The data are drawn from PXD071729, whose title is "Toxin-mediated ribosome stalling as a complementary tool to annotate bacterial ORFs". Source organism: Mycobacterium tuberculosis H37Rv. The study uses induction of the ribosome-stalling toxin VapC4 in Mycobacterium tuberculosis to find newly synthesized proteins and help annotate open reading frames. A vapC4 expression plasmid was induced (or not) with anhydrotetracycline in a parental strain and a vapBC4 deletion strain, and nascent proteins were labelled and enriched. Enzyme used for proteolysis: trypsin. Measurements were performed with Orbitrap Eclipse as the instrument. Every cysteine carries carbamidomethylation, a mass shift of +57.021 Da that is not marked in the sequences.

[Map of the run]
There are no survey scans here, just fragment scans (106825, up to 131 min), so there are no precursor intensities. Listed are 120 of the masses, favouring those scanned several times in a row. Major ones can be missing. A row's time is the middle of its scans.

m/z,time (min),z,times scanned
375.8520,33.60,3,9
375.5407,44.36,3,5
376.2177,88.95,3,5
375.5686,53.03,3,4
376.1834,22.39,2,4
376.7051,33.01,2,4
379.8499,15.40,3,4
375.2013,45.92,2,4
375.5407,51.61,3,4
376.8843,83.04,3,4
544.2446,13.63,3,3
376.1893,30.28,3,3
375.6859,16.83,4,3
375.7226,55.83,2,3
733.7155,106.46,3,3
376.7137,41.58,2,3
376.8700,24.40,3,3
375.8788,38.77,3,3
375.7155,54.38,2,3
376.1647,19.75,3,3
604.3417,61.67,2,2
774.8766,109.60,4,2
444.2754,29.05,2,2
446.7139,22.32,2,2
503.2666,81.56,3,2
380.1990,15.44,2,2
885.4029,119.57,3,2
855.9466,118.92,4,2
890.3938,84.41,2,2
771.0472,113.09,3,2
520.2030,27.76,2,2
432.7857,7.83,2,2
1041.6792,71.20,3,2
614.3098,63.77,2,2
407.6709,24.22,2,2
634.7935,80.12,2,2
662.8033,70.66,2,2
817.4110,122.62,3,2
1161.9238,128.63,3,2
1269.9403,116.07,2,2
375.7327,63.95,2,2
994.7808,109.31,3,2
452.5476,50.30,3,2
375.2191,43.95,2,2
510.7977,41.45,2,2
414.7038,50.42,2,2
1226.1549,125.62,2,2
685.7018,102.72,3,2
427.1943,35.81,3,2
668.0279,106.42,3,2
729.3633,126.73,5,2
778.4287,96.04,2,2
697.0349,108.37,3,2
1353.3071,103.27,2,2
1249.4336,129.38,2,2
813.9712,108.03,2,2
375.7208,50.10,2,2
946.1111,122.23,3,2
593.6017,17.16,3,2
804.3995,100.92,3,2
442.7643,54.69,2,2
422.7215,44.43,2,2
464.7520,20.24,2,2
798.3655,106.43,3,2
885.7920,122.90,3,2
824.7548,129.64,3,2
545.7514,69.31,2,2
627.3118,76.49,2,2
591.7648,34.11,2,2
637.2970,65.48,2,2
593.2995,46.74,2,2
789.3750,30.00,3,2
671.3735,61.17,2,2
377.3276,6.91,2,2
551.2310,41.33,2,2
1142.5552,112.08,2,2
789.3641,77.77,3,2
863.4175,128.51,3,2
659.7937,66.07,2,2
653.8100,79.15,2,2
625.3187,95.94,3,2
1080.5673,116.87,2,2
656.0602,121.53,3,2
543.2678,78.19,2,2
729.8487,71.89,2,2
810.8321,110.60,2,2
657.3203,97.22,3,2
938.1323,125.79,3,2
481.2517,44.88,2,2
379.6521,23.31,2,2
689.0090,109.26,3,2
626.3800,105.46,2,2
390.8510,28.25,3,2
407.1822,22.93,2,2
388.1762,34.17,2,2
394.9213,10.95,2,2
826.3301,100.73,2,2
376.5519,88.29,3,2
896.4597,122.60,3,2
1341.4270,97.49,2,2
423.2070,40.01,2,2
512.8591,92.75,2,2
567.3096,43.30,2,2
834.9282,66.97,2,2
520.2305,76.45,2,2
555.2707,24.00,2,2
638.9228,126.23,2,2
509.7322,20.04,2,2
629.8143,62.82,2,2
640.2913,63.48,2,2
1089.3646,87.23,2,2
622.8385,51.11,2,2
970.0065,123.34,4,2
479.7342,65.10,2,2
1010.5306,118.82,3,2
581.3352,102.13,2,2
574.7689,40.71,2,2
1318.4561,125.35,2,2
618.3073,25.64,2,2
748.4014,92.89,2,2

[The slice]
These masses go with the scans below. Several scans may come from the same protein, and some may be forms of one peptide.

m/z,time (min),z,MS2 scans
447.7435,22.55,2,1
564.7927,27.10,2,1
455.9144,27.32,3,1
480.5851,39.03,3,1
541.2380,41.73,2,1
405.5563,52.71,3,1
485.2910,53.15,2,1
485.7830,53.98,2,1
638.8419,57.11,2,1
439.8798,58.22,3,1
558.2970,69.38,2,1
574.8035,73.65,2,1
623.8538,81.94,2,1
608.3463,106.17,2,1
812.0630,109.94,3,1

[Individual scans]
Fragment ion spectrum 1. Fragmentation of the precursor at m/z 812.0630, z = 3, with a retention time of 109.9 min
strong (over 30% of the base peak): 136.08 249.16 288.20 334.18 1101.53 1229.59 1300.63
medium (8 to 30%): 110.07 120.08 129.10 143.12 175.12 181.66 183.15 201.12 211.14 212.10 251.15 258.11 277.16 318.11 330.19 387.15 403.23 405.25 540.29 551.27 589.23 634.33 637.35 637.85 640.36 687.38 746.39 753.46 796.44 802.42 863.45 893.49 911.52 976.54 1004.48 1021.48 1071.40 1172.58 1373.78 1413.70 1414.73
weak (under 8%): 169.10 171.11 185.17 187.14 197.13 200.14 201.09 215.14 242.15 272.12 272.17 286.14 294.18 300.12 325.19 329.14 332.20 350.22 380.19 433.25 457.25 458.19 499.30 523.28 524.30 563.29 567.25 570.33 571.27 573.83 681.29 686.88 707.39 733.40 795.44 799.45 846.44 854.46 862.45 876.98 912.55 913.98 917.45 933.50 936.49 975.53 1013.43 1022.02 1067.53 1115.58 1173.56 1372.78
Identified fragments:
175.12 y1
288.20 y2
403.23 y3
540.29 y4
802.42 y6
917.45 y7
1004.48 y8
1101.53 y9
551.27 y9^2+
1172.58 y10
1229.59 y11
1300.63 y12
1413.70 y13
277.16 b2
334.18 b3
433.25 b4
249.16 a2
405.25 a4
143.12 int. LG-28
169.10 int. AP
171.11 int. LG
201.09 int. AE
242.15 int. IAG
258.11 int. ADA
272.12 int. AAE
300.12 int. PSD
318.11 int. MAD
329.14 int. ADAA
387.15 int. DAAE
110.07 H immonium
136.08 Y immonium
Proposed peptides:
  YLGVMADAAEIAGAPSDYVHDLR (99%)
Further peaks fit a co-eluting peptide: VRDVLPDHLVEVPPANADDTIIEVAAVM[+15.9949]AR, 4+, precursor 811.18. Ions: y6 634.33, y7 733.40, b7 795.44, y8 862.45, y9 975.53

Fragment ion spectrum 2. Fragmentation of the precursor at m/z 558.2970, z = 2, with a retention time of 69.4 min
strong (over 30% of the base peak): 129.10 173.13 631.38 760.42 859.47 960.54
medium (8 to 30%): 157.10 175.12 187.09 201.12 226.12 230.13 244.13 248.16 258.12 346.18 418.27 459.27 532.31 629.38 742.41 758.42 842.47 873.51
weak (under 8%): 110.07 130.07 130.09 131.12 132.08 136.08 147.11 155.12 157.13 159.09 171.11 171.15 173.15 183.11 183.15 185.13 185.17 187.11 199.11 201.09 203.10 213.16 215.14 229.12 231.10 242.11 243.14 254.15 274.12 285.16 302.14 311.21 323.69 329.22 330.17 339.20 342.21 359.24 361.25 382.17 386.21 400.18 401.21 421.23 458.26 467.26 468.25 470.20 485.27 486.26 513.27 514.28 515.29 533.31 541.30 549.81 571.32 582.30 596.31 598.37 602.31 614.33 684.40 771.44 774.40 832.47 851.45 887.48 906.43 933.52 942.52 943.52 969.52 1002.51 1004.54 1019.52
Identified fragments:
175.12 y1
401.21 y3
571.32 y5
684.40 y6
771.44 y7
842.47 y8
1002.51 y9
274.12 b2
Proposed peptides:
  ICASLGLPER (90%)
Further peaks fit a co-eluting peptide: GVSIEVNGLTK, 2+, precursor 558.82. Ions: y1 147.11, b2 157.10, b3 244.13, y2 248.16, y3 361.25, y4 418.27, y5 532.31, y6 631.38, y7 760.42, y8 873.51, y9 960.54

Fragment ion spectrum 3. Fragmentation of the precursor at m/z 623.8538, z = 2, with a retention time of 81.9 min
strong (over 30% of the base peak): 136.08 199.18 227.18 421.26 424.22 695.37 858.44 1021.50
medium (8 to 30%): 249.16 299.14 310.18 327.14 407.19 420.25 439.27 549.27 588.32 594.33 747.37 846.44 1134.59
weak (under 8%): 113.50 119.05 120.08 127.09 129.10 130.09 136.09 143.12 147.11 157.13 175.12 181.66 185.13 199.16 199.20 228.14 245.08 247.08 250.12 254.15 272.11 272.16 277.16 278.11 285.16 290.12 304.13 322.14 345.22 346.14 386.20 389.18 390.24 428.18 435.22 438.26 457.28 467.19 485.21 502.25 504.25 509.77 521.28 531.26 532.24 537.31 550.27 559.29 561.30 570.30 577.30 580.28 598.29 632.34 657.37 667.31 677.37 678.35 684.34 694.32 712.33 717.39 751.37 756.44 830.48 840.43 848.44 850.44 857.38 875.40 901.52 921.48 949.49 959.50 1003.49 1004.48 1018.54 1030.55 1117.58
Identified fragments:
175.12 y1
848.44 y8
949.49 y9
185.13 b2
438.26 b5-18
157.13 a2
Proposed peptides:
  LALTGSLTVTDR (90%)
Further peaks fit a co-eluting peptide: ILYYTGINYK, 2+, precursor 624.34. Ions: y1 147.11, b2 227.18, y2 310.18, b3 390.24, y3 424.22, y4 537.31, y5 594.33, y6 695.37, y7 858.44, y8 1021.50, y9 1134.59

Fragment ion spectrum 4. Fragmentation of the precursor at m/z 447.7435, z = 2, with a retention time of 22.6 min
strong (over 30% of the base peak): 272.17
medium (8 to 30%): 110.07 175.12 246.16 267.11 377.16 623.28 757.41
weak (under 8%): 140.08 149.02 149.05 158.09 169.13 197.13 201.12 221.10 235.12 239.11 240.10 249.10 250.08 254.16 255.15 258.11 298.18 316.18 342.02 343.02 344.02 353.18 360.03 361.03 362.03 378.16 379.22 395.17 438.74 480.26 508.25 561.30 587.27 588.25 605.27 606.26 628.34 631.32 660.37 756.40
Identified fragments:
175.12 y1
246.16 y2
561.30 y5
660.37 y6
757.41 y7
379.22 y7^2+
235.12 b2
158.09 y1-17
316.18 b3-18
631.32 b6-18
438.74 prec-18^2+
298.18 int. PVT
110.07 H immonium
Proposed peptides:
  HPVTVDAR (99%)
Further peaks fit a co-eluting peptide: HEQIDPR, 2+, precursor 447.73. Ions: b2 267.11, y2 272.17, b3 395.17, b4 508.25, b5 623.28, y5 628.34

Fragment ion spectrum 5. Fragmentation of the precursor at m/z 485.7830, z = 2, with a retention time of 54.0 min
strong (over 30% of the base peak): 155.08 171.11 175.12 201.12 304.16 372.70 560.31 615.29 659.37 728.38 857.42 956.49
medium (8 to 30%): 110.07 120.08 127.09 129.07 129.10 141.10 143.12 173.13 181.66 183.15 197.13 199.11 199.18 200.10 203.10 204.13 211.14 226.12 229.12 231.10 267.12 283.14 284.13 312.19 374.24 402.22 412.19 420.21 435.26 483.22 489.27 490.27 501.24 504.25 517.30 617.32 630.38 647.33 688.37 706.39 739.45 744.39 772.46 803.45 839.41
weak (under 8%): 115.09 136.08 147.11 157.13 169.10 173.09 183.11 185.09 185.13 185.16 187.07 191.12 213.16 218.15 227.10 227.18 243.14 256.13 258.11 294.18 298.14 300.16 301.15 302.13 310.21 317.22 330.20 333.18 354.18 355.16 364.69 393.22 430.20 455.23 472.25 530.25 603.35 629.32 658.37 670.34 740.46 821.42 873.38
Identified fragments:
147.11 y1
204.13 y2
317.22 y3
374.24 y4
489.27 y5
560.31 y6
659.37 y7
772.46 y8
435.26 y9^2+
199.11 b2
312.19 b3
129.10 y1-18
472.25 y5-17
294.18 b3-18
171.11 a2
Proposed peptides:
  TPLVAN[+0.9840]GLGK (99%)

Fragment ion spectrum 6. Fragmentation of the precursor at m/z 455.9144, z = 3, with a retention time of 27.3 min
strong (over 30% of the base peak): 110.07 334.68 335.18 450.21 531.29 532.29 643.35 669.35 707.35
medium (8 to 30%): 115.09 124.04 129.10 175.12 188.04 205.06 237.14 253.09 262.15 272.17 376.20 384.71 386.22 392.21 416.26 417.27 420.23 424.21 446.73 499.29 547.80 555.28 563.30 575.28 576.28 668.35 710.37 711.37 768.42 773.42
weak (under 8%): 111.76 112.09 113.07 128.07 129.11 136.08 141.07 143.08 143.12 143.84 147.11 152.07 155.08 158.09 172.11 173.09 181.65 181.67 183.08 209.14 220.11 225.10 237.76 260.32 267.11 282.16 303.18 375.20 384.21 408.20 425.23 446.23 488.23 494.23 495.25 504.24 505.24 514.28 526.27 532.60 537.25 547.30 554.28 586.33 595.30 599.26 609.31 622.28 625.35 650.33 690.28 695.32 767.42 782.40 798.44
Identified fragments: none made
Proposed peptides: no confident match
Some peaks fit a peptide that may have been co-isolated: AAVHDLAGR, 2+, precursor 455.25. Ions: b2 143.08, y1 175.12, y3 303.18, y4 416.26, y5 531.29, y6 668.35, y7 767.42

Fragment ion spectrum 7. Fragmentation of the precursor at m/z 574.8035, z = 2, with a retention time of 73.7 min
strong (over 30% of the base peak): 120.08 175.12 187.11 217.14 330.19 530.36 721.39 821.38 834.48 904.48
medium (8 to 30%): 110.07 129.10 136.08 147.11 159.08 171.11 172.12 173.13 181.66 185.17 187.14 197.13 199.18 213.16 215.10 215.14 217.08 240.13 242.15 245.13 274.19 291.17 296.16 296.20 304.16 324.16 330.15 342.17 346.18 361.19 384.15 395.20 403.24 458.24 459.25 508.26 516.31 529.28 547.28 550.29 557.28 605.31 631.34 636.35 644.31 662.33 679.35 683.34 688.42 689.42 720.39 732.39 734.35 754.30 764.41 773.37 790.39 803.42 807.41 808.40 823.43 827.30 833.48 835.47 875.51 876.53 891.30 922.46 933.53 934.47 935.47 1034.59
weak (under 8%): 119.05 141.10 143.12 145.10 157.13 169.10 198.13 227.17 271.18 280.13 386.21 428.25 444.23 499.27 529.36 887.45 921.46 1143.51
Identified fragments:
175.12 y1
274.19 y2
516.31 y4
631.34 y5
732.39 y6
803.42 y7
904.48 y8
245.13 b2
346.18 b3
386.21 y3-17
887.45 y8-17
444.23 y8-17^2+
217.14 a2
Proposed peptides:
  MITATDLEVR (99%)

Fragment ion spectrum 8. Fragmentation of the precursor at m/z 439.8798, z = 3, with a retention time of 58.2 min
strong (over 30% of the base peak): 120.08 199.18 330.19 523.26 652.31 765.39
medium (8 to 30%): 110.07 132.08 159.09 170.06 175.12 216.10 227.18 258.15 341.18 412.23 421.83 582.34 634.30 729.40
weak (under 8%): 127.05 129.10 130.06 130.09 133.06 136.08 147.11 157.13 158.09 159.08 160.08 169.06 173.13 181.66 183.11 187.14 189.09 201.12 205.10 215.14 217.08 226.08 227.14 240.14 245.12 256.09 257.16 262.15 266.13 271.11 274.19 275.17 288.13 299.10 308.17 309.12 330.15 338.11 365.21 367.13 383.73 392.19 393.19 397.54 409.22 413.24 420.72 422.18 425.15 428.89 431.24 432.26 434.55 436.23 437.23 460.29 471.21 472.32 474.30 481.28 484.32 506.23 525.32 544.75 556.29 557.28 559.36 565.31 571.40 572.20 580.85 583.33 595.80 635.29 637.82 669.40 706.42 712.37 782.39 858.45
Identified fragments:
147.11 y1
275.17 y2
412.23 y3
525.32 y4
582.34 y5
729.40 y6
365.21 y6^2+
858.45 y7
129.10 y1-18
130.09 y1-17
257.16 y2-18
258.15 y2-17
565.31 y5-17
420.72 y7-18^2+
288.13 a2
308.17 int. GIH
436.23 int. GIHQ
110.07 H immonium
120.08 F immonium
159.09 W immonium
Proposed peptides:
  WEGSEFGIHQK (99%)
Further peaks fit a co-eluting peptide: LLENFSR, 2+, precursor 439.74. Ions: y1 175.12, b2 227.18, y2 262.15, y3 409.22, y4 523.26, y5 652.31, y6 765.39

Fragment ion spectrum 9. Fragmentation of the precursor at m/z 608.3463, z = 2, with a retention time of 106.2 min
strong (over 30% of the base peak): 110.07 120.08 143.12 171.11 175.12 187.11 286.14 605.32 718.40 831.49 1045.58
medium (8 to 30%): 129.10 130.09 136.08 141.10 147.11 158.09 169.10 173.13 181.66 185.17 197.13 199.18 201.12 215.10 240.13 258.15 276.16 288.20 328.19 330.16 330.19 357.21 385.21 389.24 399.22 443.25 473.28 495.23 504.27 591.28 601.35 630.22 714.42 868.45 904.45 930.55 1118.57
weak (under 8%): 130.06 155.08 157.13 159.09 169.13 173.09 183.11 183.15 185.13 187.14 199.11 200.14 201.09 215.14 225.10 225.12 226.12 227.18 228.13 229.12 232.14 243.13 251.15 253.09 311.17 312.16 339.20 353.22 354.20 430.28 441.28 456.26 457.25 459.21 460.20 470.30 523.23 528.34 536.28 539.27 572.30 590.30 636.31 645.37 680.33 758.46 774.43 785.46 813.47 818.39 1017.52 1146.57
Identified fragments:
147.11 y1
276.16 y2
389.24 y3
504.27 y4
605.32 y5
718.40 y6
831.49 y7
930.55 y8
1045.58 y9
171.11 b2
286.14 b3
385.21 b4
129.10 y1-18
130.09 y1-17
813.47 y7-18
143.12 a2
258.15 a3
357.21 a4
187.11 int. DV-28
187.14 int. LT-28
197.13 int. LT-18
199.18 int. LL-28
201.12 int. LD-28
215.10 int. DV
215.14 int. LT
225.12 int. LE-18
227.18 int. LL
229.12 int. LD
243.13 int. LE
328.19 int. LDV
441.28 int. LDVL
443.25 int. LLTD
459.21 int. TDLE
Proposed peptides:
  GLDVLLTDLEK (99%)

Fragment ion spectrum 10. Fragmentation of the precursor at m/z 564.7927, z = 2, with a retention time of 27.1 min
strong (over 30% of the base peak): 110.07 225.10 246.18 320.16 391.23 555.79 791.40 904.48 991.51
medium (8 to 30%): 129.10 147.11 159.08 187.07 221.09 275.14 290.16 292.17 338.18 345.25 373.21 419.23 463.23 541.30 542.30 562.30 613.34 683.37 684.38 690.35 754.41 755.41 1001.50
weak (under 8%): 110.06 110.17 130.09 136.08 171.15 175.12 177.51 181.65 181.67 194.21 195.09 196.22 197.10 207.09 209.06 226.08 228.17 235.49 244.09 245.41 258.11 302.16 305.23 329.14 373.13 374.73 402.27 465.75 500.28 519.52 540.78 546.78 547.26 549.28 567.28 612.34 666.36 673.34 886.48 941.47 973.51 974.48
Identified fragments:
175.12 y1
463.23 y5
562.30 y6
690.35 y7
791.40 y8
904.48 y9
991.51 y10
225.10 b2
338.18 b3
666.36 b6
886.48 y9-18
973.51 y10-18
974.48 y10-17
207.09 b2-18
549.28 b5-18
275.14 b5-18^2+
197.10 a2
555.79 prec-18^2+
110.07 H immonium
Proposed peptides:
  HSLTQVGSSGR (99%)
Further peaks fit a co-eluting peptide: DAGEAAAPAPEK, 2+, precursor 563.77. Ions: y1 147.11, b2 187.07, b3 244.09, b4 373.13, y3 373.21, y5 541.30, y6 612.34, y7 683.37, y8 754.41

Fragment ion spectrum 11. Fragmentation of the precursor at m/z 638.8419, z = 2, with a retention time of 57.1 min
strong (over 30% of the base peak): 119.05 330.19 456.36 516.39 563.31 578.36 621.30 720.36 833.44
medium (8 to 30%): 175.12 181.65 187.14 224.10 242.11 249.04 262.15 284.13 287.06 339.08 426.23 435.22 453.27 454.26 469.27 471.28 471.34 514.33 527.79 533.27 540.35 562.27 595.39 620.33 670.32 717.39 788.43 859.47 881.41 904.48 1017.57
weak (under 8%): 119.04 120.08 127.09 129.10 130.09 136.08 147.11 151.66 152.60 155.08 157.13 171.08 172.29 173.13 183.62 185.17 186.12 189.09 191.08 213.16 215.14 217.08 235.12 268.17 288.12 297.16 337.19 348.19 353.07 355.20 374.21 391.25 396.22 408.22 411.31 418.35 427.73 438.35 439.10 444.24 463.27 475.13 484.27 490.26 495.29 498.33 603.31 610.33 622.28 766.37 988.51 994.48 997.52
Identified fragments:
147.11 y1
348.19 y4
435.22 y5
720.36 y8
833.44 y9
904.48 y10
1017.57 y11
444.24 b5
129.10 y1-18
130.09 y1-17
186.12 y2-18
242.11 b3-18
355.20 b4-18
426.23 b5-18
Proposed peptides:
  ASTLAIVGESGSGK (99%)
Further peaks fit a co-eluting peptide: TDAEAANLIDSR, 2+, precursor 638.31. Ions: y1 175.12, b2 217.08, y2 262.15, b3 288.12, y6 717.39, y7 788.43, y8 859.47, y9 988.51

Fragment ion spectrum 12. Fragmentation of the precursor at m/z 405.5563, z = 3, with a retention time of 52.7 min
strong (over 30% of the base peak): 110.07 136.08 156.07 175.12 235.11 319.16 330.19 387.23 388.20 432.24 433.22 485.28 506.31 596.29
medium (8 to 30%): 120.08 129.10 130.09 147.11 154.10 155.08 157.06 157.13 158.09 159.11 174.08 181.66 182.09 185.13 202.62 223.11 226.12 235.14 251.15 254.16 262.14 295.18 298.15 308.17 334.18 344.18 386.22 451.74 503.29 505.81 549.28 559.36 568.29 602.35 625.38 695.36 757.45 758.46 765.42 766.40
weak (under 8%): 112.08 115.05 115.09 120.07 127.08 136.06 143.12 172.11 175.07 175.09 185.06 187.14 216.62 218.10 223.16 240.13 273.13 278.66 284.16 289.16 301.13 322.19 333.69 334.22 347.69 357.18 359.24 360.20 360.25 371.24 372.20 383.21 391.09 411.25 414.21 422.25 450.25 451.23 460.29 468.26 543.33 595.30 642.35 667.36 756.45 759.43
Identified fragments:
147.11 y1
262.14 y2
319.16 y3
432.24 y4
503.29 y5
602.35 y6
765.42 y7
383.21 y7^2+
451.74 y8^2+
450.25 b4
129.10 y1-18
130.09 y1-17
182.09 b2-18
295.18 b3-18
433.22 b4-17
216.62 b4-18^2+
595.30 b5-18
596.29 b5-17
298.15 b5-18^2+
695.36 b6-17
347.69 b6-18^2+
766.40 b7-17
468.26 b9-18^2+
172.11 a2
422.25 a4
322.19 int. AIH
357.18 int. ALGD
414.21 int. IHY
110.07 H immonium
136.08 Y immonium
Proposed peptides:
  QAIHYVALGDK (99%)

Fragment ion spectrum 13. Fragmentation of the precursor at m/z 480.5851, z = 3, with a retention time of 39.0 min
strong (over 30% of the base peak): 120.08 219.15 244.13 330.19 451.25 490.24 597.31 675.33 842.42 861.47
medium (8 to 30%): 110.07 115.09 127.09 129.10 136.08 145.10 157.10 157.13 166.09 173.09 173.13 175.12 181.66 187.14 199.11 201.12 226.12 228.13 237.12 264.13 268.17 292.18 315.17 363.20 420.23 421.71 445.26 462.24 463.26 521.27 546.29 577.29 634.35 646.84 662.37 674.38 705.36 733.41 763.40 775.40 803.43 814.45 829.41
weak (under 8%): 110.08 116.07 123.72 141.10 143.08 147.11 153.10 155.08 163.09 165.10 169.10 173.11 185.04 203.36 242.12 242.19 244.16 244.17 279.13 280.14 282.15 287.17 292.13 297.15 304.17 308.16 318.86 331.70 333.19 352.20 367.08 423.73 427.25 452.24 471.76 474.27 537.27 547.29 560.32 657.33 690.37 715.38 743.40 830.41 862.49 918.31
Identified fragments:
175.12 y1
363.20 y3
705.36 y6
842.42 y7
421.71 y7^2+
490.24 y8^2+
597.31 y10^2+
646.84 y11^2+
219.15 a2
352.20 int. TLH
110.07 H immonium
120.08 F immonium
Proposed peptides:
  FVTLHHQVDTSR (99%)

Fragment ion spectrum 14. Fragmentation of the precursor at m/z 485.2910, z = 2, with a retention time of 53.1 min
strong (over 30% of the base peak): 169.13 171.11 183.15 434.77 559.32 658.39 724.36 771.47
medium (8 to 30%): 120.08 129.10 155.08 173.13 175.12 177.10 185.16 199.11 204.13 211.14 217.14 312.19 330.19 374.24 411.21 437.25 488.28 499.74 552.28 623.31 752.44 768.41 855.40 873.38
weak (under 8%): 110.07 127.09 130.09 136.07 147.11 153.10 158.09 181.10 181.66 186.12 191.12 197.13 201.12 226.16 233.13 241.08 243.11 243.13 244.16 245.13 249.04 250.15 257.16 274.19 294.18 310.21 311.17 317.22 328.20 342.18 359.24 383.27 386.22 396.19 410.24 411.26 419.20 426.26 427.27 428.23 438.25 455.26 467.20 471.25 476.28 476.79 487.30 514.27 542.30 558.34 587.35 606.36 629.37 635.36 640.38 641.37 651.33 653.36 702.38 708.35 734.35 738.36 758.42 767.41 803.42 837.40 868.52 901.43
Against scan 5, the neutral mass is about 0.98 Da lighter. Recurring here: scan 5's b2, b3, y1, y2, y3 and y4. Shifted by that mass, divided by the ion's charge: scan 5's y5 to 488.28, y6 to 559.32, y7 to 658.39, y8 to 771.47, y9^2+ to 434.77.
Identified fragments:
147.11 y1
204.13 y2
317.22 y3
374.24 y4
488.28 y5
559.32 y6
658.39 y7
771.47 y8
868.52 y9
434.77 y9^2+
199.11 b2
312.19 b3
411.26 b4
653.36 b7
129.10 y1-18
130.09 y1-17
186.12 y2-18
471.25 y5-17
542.30 y6-17
641.37 y7-17
426.26 y9-17^2+
181.10 b2-18
294.18 b3-18
635.36 b7-18
171.11 a2
383.27 a4
183.15 int. PL-28
211.14 int. PL
243.11 int. ANG
310.21 int. PLV
342.18 int. VANG
Proposed peptides:
  TPLVANGLGK (99%)
Further peaks fit a co-eluting peptide: LMTADYVR, 2+, precursor 484.75. Ions: y1 175.12, b2 245.13, y2 274.19, y3 437.25, y4 552.28, y5 623.31, y6 724.36, y7 855.40

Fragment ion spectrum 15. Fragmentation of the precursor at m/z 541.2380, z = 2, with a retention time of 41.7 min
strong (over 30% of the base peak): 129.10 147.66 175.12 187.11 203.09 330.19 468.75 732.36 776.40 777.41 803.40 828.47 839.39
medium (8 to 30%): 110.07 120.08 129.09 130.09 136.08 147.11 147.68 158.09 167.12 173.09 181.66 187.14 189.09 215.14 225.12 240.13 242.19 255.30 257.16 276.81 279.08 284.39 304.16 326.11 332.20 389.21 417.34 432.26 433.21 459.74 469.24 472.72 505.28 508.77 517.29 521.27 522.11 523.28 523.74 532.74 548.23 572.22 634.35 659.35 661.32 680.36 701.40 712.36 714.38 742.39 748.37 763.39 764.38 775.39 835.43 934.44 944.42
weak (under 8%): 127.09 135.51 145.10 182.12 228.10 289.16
Identified fragments:
175.12 y1
304.16 y2
433.21 y3
548.23 y4
661.32 y5
732.36 y6
803.40 y7
934.44 y8
279.08 b2
158.09 y1-17
Proposed peptides:
  M[+15.9949]MAALDEER (90%)
  MM[+15.9949]AALDEER (10%)
These differ only in where the modification sits.

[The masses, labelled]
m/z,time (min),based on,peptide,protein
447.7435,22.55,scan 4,HPVTVDAR,Nuclease SbcCD subunit D (Q50699)
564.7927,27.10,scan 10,HSLTQVGSSGR,Nuclease SbcCD subunit D (Q50699)
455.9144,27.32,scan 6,unassigned,-
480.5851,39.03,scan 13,FVTLHHQVDTSR,Nuclease SbcCD subunit D (Q50699)
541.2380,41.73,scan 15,M[+15.9949]MAALDEER (site uncertain),Probable macrolide-transport ATP-binding protein ABC transporter (O53164)
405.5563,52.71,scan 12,QAIHYVALGDK,Nuclease SbcCD subunit D (Q50699)
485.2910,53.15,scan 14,TPLVANGLGK,Probable macrolide-transport ATP-binding protein ABC transporter (O53164)
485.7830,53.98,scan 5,TPLVAN[+0.9840]GLGK,Probable macrolide-transport ATP-binding protein ABC transporter (O53164)
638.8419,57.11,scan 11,ASTLAIVGESGSGK,dppD
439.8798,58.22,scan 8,WEGSEFGIHQK,Conserved protein (O53356)
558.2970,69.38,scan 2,ICASLGLPER,Probable macrolide-transport ATP-binding protein ABC transporter (O53164)
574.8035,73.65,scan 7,MITATDLEVR,Probable macrolide-transport ATP-binding protein ABC transporter (O53164)
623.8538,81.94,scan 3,LALTGSLTVTDR,Nuclease SbcCD subunit D (Q50699)
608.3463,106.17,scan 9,GLDVLLTDLEK,Probable macrolide-transport ATP-binding protein ABC transporter (O53164)
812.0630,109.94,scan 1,YLGVMADAAEIAGAPSDYVHDLR,Conserved protein (O53356)

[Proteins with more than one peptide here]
- Scans 1 and 8: 2 peptides of Conserved protein (Rv3304, O53356). These scans cover residues 78-88 and 124-146 of its 159 residues.
- Scans 2, 5, 7, 9, 14 and 15: 5 peptides of Probable macrolide-transport ATP-binding protein ABC transporter (Rv1473, O53164). These scans cover residues 1-10, 91-101, 144-153, 307-315 and 334-343 of its 542 residues.
- Scans 3, 4, 10, 12 and 13: 5 peptides of Nuclease SbcCD subunit D (Rv1277, Q50699). These scans cover residues 222-243, 277-284, 291-302 and 324-335 of its 417 residues.